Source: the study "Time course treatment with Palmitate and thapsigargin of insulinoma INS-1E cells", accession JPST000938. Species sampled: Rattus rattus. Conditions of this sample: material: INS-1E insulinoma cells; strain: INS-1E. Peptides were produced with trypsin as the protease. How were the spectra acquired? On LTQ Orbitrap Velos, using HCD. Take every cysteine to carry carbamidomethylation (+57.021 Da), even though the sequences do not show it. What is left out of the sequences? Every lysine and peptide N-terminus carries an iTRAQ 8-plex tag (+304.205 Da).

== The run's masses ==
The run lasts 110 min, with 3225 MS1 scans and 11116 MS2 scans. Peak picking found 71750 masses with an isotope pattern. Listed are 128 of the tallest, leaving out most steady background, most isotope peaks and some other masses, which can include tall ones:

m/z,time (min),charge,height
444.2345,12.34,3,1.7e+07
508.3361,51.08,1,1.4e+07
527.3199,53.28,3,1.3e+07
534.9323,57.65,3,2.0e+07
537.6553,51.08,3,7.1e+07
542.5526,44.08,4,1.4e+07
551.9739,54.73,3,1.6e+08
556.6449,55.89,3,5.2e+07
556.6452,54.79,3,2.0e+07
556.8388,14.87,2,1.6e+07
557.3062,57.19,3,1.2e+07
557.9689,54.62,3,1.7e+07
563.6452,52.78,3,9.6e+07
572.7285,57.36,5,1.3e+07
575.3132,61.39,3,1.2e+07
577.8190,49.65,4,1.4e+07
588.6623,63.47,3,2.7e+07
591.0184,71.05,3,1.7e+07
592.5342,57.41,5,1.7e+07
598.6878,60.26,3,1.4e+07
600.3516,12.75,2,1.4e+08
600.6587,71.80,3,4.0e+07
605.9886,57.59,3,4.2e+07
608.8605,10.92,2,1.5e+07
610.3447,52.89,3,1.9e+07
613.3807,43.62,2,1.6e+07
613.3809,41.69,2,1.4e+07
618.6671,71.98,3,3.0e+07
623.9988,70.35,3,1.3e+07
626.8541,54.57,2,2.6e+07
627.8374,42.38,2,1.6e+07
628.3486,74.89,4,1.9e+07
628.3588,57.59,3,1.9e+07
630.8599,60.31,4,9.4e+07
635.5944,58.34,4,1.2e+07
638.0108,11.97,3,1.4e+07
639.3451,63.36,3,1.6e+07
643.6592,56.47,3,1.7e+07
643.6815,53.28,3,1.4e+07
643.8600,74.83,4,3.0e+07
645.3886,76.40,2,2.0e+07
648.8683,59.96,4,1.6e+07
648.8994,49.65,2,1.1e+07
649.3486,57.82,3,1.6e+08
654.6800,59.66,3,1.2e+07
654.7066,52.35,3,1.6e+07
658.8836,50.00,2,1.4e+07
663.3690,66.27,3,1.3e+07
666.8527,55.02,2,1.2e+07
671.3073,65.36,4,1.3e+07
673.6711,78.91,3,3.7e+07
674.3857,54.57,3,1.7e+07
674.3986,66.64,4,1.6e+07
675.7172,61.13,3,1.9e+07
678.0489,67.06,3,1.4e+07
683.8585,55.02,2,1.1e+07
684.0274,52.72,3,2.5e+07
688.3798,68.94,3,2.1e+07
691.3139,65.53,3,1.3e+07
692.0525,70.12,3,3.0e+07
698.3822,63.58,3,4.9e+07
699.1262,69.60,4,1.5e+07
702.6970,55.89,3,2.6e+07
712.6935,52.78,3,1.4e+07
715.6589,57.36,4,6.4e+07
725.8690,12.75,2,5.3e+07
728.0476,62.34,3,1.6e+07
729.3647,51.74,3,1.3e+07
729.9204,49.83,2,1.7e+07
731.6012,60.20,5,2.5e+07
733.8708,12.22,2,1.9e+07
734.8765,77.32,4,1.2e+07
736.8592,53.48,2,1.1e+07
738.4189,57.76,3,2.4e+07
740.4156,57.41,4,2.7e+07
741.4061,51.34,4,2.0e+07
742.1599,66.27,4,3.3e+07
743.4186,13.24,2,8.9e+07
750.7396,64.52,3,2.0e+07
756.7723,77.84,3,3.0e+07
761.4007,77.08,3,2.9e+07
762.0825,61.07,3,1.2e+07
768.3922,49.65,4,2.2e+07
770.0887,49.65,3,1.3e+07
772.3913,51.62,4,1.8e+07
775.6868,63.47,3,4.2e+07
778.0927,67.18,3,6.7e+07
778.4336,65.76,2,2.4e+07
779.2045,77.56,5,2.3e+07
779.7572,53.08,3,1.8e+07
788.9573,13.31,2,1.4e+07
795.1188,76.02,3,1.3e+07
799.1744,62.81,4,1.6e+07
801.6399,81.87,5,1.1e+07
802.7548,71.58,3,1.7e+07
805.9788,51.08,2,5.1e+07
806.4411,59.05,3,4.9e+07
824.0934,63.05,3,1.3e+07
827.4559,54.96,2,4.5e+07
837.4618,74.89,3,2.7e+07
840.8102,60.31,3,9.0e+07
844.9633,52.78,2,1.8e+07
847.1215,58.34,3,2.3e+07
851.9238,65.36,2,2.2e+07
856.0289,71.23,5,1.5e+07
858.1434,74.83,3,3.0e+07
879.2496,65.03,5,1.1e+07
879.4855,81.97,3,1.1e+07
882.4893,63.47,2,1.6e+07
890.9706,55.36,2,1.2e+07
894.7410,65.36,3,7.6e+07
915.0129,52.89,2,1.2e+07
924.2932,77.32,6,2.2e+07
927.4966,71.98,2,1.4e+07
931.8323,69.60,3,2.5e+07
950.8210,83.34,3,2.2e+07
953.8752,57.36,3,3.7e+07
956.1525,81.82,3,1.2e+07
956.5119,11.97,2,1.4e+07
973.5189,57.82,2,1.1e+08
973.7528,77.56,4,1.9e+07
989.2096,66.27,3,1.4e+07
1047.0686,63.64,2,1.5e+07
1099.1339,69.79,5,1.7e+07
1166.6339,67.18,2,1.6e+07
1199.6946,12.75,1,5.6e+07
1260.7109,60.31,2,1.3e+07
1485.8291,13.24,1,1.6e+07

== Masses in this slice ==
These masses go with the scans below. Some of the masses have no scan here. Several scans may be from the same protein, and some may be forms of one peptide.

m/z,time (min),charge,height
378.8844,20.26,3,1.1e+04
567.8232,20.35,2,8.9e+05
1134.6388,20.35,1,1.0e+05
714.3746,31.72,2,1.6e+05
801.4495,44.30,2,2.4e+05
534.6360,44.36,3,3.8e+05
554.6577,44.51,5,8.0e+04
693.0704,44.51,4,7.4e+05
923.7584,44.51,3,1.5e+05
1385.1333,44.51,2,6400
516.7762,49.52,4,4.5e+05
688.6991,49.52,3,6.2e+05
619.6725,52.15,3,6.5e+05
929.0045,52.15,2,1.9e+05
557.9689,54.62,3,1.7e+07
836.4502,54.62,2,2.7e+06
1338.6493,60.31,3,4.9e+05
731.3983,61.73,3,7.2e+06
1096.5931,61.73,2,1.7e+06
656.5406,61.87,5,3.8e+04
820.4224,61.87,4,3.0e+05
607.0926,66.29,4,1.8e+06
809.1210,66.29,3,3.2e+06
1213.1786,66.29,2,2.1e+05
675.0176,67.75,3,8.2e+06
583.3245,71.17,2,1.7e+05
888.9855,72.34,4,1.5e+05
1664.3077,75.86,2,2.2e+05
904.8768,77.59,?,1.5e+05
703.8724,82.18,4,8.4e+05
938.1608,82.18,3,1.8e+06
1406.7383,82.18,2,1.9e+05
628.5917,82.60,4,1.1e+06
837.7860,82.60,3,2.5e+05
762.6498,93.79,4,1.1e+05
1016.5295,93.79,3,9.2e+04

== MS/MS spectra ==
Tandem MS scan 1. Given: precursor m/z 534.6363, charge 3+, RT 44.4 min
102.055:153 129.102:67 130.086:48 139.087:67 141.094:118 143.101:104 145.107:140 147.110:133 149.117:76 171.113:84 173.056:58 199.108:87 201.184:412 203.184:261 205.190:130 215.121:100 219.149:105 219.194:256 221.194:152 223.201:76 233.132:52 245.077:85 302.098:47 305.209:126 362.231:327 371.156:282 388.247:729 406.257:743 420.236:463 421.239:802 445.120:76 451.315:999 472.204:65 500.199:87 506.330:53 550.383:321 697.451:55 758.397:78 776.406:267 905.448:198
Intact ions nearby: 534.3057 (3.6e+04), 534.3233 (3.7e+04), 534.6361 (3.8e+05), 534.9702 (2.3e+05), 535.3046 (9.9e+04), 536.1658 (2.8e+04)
Rank 1: TPTGDEFVK
Conf.: 99%
Source protein: DNA polymerase delta catalytic subunit (Pold1, O54747, Rattus norvegicus)
Identified fragments:
E immonium 102.055
internal GDE 302.098
whole tag 305.209
internal PTGD 371.156
b1 406.257
y1 451.315
internal PTGDE 500.199
y2 550.383
y3 697.451
b5-H2O 758.397
b5 776.406
b6 905.448

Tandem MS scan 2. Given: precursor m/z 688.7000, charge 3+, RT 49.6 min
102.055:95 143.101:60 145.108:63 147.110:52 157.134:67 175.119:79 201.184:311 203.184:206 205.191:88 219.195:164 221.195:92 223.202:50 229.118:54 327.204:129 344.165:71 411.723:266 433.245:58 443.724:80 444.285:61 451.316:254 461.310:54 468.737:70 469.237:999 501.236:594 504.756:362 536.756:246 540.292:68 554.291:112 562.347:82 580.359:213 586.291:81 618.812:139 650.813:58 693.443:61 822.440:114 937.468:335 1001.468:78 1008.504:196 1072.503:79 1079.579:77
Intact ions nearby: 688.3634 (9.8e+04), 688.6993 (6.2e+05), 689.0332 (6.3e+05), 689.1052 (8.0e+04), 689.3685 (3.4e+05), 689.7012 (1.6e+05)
Rank 1: RM[Oxidation]YDDAVEAIEK
Conf.: 99%
Source protein: alpha-1,2-Mannosidase (Man1a2, D3ZR49, Rattus norvegicus)
Identified fragments:
E immonium 102.055
b4++ 443.724
y1 451.316
b1 461.310
b5++ 501.236
b6++ 536.756
y2-H2O 562.347
y2 580.359
b7++ 586.291
b8++ 650.813
y3 693.443
b4-CH4SO 822.440
b5-CH4SO 937.468
b5 1001.468
b6-CH4SO 1008.504
b6 1072.503

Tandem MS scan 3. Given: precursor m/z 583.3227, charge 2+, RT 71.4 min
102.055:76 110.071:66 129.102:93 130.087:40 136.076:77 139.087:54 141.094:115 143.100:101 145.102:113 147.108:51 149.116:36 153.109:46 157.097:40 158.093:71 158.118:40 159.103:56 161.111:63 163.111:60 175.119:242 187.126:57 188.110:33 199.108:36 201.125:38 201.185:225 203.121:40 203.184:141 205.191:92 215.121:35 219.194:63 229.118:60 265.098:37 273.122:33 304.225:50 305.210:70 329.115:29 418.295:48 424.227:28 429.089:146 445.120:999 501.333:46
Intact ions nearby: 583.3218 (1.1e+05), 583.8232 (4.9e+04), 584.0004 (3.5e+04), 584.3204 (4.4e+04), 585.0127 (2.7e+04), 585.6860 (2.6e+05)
Rank 1: no reliable match

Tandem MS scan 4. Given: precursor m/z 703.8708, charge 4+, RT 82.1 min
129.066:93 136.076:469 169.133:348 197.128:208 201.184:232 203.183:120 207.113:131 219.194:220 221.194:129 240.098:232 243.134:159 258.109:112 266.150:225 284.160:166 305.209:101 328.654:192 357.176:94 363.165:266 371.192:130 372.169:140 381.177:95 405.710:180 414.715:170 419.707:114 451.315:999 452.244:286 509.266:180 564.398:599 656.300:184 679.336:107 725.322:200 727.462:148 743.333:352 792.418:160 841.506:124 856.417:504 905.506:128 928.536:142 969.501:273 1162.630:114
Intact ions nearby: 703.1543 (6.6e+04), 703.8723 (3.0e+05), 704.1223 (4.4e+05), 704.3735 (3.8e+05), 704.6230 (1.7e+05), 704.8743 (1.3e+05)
Rank 1: M[Oxidation]GM[Oxidation]SIIEQLDPVSFSNYLK
Conf.: 99%
Source protein: Protein MEMO1 (Memo1, Q4QQR9, Rattus norvegicus)
Identified fragments:
Y immonium 136.076
internal PV-CO 169.133
internal PV 197.128
internal EQ-H2O 240.098
internal IE 243.134
internal EQ 258.109
internal PVS-H2O 266.150
internal PVS 284.160
whole tag 305.209
internal QLD 357.176
internal IEQ 371.192
y1 451.315
b1 452.244
b2 509.266
y2 564.398
b3 656.300
b4-CH4SO 679.336
b4-H2O 725.322
y3 727.462
b4 743.333
b5-CH4SO 792.418
y4 841.506
b5 856.417
b6-CH4SO 905.506
y5 928.536
b6 969.501
y7 1162.630

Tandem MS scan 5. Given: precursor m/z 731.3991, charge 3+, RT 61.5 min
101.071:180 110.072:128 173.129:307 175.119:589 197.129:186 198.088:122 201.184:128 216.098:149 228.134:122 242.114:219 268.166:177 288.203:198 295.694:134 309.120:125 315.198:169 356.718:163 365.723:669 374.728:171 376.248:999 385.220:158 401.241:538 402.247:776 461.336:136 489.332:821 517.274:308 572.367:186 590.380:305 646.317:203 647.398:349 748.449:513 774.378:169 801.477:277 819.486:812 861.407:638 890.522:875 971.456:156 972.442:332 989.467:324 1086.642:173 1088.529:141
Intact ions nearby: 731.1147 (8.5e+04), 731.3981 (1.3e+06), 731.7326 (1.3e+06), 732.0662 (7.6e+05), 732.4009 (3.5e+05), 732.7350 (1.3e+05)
Rank 1: ALTGTAALTVQSQEDNLR
Conf.: 99%
Source protein: Leukotriene A-4 hydrolase (Lta4h, P30349, Rattus norvegicus)
Identified fragments:
Q immonium 101.071
y1 175.119
internal QS-H2O 198.088
internal QS 216.098
internal VQ 228.134
y2 288.203
b1 376.248
y3-NH3 385.220
y3 402.247
a2 461.336
b2 489.332
y4 517.274
b3-H2O 572.367
b3 590.380
y5 646.317
b4 647.398
b5 748.449
y6 774.378
b6-H2O 801.477
b6 819.486
y7 861.407
b7 890.522
y8-H2O 971.456
y8-NH3 972.442
y8 989.467
b9-H2O 1086.642
y9 1088.529

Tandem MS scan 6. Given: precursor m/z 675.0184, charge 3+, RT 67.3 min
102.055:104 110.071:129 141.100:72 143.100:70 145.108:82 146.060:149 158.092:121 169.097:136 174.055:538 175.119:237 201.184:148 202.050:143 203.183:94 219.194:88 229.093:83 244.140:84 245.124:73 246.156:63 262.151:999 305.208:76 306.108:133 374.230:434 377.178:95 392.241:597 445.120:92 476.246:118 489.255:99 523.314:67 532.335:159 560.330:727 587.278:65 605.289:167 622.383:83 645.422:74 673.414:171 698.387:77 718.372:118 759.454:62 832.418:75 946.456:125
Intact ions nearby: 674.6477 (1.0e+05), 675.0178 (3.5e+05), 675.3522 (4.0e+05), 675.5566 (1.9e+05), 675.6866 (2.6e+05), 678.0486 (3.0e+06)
Rank 1: no confident match

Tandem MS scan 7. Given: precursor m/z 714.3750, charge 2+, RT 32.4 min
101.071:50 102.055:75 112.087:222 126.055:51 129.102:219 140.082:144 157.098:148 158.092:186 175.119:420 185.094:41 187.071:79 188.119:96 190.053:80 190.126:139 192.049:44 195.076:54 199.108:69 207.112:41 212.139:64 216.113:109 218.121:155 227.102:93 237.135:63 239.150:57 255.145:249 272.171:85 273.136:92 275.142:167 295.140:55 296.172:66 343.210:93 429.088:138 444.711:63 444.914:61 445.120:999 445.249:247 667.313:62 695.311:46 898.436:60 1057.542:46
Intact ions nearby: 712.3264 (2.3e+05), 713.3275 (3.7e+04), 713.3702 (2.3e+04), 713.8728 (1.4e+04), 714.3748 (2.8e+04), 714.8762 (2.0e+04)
Rank 1: no confident match

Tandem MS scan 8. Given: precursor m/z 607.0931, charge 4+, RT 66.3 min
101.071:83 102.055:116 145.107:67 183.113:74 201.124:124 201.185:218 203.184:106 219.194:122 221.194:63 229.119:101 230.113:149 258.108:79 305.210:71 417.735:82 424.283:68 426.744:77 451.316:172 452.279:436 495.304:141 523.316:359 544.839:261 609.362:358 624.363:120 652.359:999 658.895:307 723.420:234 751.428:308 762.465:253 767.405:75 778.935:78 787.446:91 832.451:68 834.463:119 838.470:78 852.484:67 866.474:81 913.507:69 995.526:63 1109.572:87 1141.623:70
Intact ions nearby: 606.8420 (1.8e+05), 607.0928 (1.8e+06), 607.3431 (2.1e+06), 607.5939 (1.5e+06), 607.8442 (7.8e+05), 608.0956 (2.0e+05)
Rank 1: FAEVTQEVEVARPVDK
Conf.: 99%
Source protein: Kinesin family member 23 (Kif23, A0A8I6GJ20, Rattus norvegicus)
Identified fragments:
Q immonium 101.071
E immonium 102.055
internal VT-H2O 183.113
internal VT 201.124
internal EV 229.119
internal TQ 230.113
internal QE 258.108
whole tag 305.210
a1 424.283
y1 451.316
b1 452.279
y6++ 495.304
b2 523.316
y7++ 544.839
y8++ 609.362
a3 624.363
b3 652.359
y9++ 658.895
y10++ 723.420
b4 751.428
y4 762.465
y11-NH3++ 778.935
y11++ 787.446
b12++ 832.451
b5-H2O 834.463
b5 852.484
b7 1109.572

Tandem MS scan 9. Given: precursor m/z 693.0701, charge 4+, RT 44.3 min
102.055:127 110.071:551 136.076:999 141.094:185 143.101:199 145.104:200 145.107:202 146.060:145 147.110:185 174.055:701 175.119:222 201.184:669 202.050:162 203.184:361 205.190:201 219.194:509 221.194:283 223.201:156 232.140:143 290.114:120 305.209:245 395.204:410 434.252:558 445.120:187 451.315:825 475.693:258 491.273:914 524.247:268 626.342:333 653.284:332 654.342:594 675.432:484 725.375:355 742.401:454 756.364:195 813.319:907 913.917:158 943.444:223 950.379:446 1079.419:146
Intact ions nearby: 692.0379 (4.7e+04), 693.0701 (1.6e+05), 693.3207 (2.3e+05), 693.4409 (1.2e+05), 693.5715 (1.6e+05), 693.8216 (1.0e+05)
Rank 1: EGYAW[Dioxidation]AEDKEHCEEYGR
Conf.: 90%
Source protein: RNA-splicing ligase RtcB homolog (Rtcb, Q6AYT3, Rattus norvegicus)
Identified fragments:
E immonium 102.055
H immonium 110.071
Y immonium 136.076
y1 175.119
y2 232.140
internal AW[Dioxidation] 290.114
whole tag 305.209
y3 395.204
b1 434.252
y7++ 475.693
b2 491.273
y4 524.247
a3 626.342
y5 653.284
b3 654.342
b4 725.375
y9++ 756.364
y6 813.319
y12++ 913.917
b5 943.444
y7 950.379
y8 1079.419

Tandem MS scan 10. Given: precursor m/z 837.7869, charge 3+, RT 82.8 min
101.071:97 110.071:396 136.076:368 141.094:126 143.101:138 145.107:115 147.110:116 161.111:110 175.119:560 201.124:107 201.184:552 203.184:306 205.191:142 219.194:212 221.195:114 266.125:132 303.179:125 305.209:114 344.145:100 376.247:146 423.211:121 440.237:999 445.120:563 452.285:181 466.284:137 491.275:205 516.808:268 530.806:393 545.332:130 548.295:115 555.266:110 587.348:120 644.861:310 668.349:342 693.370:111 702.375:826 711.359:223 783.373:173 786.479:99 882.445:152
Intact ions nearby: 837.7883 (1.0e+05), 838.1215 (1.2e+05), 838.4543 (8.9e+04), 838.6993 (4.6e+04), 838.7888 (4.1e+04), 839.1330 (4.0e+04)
Rank 1: TRLQQELDDLLVDLDHQR
Conf.: 99%
Source protein: Myosin-9 (Myh9, Q62812, Rattus norvegicus)
Identified fragments:
Q immonium 101.071
H immonium 110.071
y1 175.119
internal HQ 266.125
y2 303.179
whole tag 305.209
internal LDD 344.145
y3-NH3 423.211
y3 440.237
b5++ 466.284
b6++ 530.806
b2-NH3 545.332
y4 555.266
b7++ 587.348
b8++ 644.861
y5 668.349
b9-H2O++ 693.370
b9++ 702.375
y6 783.373
b4-NH3 786.479
y7 882.445

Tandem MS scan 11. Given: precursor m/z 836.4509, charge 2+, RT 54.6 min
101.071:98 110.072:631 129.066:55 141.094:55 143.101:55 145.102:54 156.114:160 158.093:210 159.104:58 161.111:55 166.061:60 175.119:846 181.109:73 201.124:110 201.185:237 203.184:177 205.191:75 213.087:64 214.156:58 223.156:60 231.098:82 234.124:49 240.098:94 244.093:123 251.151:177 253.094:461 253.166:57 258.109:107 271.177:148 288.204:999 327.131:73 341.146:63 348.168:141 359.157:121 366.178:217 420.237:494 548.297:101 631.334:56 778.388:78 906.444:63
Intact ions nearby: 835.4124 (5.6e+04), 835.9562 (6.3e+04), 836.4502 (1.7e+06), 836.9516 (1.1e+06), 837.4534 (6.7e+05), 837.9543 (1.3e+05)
Rank 1: DQTEQILHDIR
Conf.: 99%
Source protein: Trifunctional purine biosynthetic protein adenosine-3 (Gart, A6JLG8, Rattus norvegicus)
Identified fragments:
Q immonium 101.071
H immonium 110.072
y1-NH3 158.093
y1 175.119
internal TE-H2O 213.087
internal LH-CO 223.156
internal TE 231.098
internal EQ-H2O 240.098
internal LH 251.151
internal HD 253.094
internal EQ 258.109
y2-NH3 271.177
y2 288.204
internal QTE-H2O 341.146
internal QTE 359.157
internal LHD 366.178
b1 420.237
b2 548.297
b3-H2O 631.334
b4 778.388
b5 906.444

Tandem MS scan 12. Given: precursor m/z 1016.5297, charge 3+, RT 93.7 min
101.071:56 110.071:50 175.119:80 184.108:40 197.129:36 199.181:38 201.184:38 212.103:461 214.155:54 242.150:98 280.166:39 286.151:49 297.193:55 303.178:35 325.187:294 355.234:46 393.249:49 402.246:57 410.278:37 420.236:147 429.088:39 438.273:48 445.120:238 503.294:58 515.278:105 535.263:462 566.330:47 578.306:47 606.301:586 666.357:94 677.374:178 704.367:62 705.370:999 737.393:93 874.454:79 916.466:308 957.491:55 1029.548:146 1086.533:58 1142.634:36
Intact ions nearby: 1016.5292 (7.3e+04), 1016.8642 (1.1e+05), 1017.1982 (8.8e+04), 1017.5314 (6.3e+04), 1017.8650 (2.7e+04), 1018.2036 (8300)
Rank 1: DDAVPNLIQLITNSVEM[Oxidation]HAYTVQR
Conf.: 99%
Source protein: AP-1 complex subunit gamma (Ap1g1, A0A8I5Y697, Rattus norvegicus)
Identified fragments:
Q immonium 101.071
H immonium 110.071
y1 175.119
internal PN-CO 184.108
internal VP 197.129
internal PN 212.103
internal IQ-CO 214.155
internal IQ 242.150
y2-NH3 286.151
y2 303.178
internal PNL 325.187
internal LIQ 355.234
y3 402.246
b1 420.236
internal PNLI 438.273
y4 503.294
b2 535.263
internal PNLIQ 566.330
a3 578.306
b3 606.301
y5 666.357
a4 677.374
b4 705.370
y6 737.393
y7 874.454
b6 916.466
y8-CH4SO 957.491
b7 1029.548
y9-CH4SO 1086.533
b8 1142.634

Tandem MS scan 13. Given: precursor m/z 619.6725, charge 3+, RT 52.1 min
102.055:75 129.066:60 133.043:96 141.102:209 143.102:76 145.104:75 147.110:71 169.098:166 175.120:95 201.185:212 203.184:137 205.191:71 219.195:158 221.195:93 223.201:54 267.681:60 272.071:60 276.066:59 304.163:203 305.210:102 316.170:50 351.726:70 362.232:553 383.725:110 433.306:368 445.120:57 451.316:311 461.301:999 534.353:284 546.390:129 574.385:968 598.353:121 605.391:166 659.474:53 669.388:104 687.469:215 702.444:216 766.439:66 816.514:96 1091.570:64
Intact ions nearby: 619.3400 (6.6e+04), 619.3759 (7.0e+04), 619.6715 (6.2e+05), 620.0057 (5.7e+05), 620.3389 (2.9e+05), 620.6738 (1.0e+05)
Rank 1: GVLIECDPAM[Oxidation]K
Conf.: 99%
Source protein: General transcription and DNA repair factor IIH subunit TFB5 (Gtf2h5, A6KP01, Rattus norvegicus)
Identified fragments:
E immonium 102.055
C(cam) immonium 133.043
internal PA-CO 141.102
internal PA 169.098
internal CD 276.066
whole tag 305.210
y4-CH4SO++ 351.726
b1 362.232
y4++ 383.725
a2 433.306
y1 451.316
b2 461.301
y2-CH4SO 534.353
a3 546.390
b3 574.385
y2 598.353
y3-CH4SO 605.391
a4 659.474
y3 669.388
b4 687.469
y4-CH4SO 702.444
y4 766.439
b5 816.514
b7 1091.570

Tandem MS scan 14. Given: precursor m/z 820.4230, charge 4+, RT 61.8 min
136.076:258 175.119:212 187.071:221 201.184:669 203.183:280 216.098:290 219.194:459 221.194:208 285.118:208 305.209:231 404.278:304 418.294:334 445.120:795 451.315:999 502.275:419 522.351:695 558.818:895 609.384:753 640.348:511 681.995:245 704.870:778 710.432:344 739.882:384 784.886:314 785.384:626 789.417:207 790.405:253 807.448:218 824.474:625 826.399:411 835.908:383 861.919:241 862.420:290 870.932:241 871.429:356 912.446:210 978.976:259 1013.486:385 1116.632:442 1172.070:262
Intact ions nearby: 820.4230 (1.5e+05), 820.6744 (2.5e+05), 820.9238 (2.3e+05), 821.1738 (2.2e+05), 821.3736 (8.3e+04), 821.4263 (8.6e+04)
Rank 1: VQRDEAIYECTATNSLGEINTSAK
Conf.: 99%
Source protein: Receptor-type tyrosine-protein phosphatase F (Ptprf, Q64604, Rattus norvegicus)
Identified fragments:
Y immonium 136.076
internal GE 187.071
internal TN 216.098
whole tag 305.209
b1 404.278
y1 451.315
b6++ 502.275
y2 522.351
b7++ 558.818
y3 609.384
b8++ 640.348
b9++ 704.870
y4 710.432
b10++ 784.886
y5-NH3 807.448
y5 824.474
b11-H2O++ 826.399
b12-H2O++ 861.919
b12-NH3++ 862.420
b12++ 870.932
b12++ isotope 871.429
b13-H2O++ 912.446
b15-NH3++ 1013.486
b7 1116.632

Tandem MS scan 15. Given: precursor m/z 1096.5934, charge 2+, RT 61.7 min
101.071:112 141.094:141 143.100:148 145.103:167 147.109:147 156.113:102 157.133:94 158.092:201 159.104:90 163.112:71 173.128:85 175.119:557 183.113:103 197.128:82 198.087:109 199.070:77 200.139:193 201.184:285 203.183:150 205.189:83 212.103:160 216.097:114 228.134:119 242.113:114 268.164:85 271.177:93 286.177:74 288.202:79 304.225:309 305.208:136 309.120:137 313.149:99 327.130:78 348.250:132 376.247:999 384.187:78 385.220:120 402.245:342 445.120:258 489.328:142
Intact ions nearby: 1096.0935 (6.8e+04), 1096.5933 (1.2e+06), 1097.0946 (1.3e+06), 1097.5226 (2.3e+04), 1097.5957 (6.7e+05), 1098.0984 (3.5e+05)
The same neutral mass as scan 5, in a different charge state and at about the same time. The peaks in common include scan 5's b1, b2, y1, y2 and y3.
Rank 1: ALTGTAALTVQSQEDNLR
Conf.: 90%
Source protein: Leukotriene A-4 hydrolase (Lta4h, P30349, Rattus norvegicus)
Identified fragments:
Q immonium 101.071
y1-NH3 158.092
y1 175.119
internal QS-H2O 198.087
internal VQ-CO 200.139
internal QS 216.097
internal VQ 228.134
internal ALT-H2O 268.164
y2-NH3 271.177
internal ALT 286.177
y2 288.202
whole tag 305.208
a1 348.250
b1 376.247
y3-NH3 385.220
y3 402.245
b2 489.328

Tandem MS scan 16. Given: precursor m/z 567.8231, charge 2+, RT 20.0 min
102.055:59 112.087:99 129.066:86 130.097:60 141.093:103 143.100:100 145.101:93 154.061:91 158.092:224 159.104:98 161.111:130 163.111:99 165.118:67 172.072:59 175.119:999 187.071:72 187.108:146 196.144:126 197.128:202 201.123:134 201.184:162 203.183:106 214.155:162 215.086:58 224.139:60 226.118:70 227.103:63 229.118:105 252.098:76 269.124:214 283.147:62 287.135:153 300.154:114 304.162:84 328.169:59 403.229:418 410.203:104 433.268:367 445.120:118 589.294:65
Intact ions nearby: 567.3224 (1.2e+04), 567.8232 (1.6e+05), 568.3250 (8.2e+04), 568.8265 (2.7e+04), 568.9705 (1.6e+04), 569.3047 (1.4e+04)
Rank 1: QIADVER
Conf.: 99%
Source protein: Protein diaphanous homolog 1 (Diaph1, F1M775, Rattus norvegicus)
Identified fragments:
E immonium 102.055
R-NH3 immonium 112.087
y1-NH3 158.092
y1 175.119
internal AD 187.071
internal VE-CO 201.123
internal VE 229.118
y2-NH3 287.135
internal IAD 300.154
y2 304.162
y3 403.229
b1 433.268
y5 589.294

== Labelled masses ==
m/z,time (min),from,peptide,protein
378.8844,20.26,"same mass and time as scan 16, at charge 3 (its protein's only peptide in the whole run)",QIADVER,Diaph1 (rests on one peptide)
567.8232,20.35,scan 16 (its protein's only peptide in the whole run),QIADVER,Diaph1 (rests on one peptide)
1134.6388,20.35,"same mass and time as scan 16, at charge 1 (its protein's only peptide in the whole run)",QIADVER,Diaph1 (rests on one peptide)
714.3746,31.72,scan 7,no label,-
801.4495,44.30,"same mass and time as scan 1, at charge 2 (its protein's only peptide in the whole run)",TPTGDEFVK,Pold1 (rests on one peptide)
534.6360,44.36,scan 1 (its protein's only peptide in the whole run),TPTGDEFVK,Pold1 (rests on one peptide)
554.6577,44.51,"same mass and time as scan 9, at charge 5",EGYAW[Dioxidation]AEDKEHCEEYGR,Rtcb
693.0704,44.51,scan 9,EGYAW[Dioxidation]AEDKEHCEEYGR,Rtcb
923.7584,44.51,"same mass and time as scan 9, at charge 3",EGYAW[Dioxidation]AEDKEHCEEYGR,Rtcb
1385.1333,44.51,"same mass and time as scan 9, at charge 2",EGYAW[Dioxidation]AEDKEHCEEYGR,Rtcb
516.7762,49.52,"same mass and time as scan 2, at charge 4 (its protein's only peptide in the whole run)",RM[Oxidation]YDDAVEAIEK,Man1a2 (rests on one peptide)
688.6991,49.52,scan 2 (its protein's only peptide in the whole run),RM[Oxidation]YDDAVEAIEK,Man1a2 (rests on one peptide)
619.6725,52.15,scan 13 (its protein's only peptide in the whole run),GVLIECDPAM[Oxidation]K,Gtf2h5 (rests on one peptide)
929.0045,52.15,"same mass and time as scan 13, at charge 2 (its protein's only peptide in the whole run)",GVLIECDPAM[Oxidation]K,Gtf2h5 (rests on one peptide)
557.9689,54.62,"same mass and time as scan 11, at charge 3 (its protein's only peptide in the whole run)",DQTEQILHDIR,Gart (rests on one peptide)
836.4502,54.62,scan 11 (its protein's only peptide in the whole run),DQTEQILHDIR,Gart (rests on one peptide)
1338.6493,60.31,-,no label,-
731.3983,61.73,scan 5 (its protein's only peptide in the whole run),ALTGTAALTVQSQEDNLR,Lta4h (rests on one peptide)
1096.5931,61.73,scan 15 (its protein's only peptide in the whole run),ALTGTAALTVQSQEDNLR,Lta4h (rests on one peptide)
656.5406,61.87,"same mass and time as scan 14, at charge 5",VQRDEAIYECTATNSLGEINTSAK,Ptprf
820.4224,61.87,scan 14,VQRDEAIYECTATNSLGEINTSAK,Ptprf
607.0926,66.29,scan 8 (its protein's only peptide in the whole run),FAEVTQEVEVARPVDK,Kif23 (rests on one peptide)
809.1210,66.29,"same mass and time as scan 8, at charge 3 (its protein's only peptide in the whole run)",FAEVTQEVEVARPVDK,Kif23 (rests on one peptide)
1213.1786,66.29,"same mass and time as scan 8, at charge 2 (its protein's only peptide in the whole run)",FAEVTQEVEVARPVDK,Kif23 (rests on one peptide)
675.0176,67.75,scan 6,no label,-
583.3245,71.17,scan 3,no label,-
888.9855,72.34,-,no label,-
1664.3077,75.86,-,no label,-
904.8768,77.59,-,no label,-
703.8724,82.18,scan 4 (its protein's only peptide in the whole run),M[Oxidation]GM[Oxidation]SIIEQLDPVSFSNYLK,Memo1 (rests on one peptide)
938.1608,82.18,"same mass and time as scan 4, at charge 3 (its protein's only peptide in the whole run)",M[Oxidation]GM[Oxidation]SIIEQLDPVSFSNYLK,Memo1 (rests on one peptide)
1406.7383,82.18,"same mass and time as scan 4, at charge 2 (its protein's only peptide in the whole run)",M[Oxidation]GM[Oxidation]SIIEQLDPVSFSNYLK,Memo1 (rests on one peptide)
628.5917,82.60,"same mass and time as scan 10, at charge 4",TRLQQELDDLLVDLDHQR,Myh9
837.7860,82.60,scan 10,TRLQQELDDLLVDLDHQR,Myh9
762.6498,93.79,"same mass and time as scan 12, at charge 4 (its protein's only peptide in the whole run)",DDAVPNLIQLITNSVEM[Oxidation]HAYTVQR,Ap1g1 (rests on one peptide)
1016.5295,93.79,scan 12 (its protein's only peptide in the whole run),DDAVPNLIQLITNSVEM[Oxidation]HAYTVQR,Ap1g1 (rests on one peptide)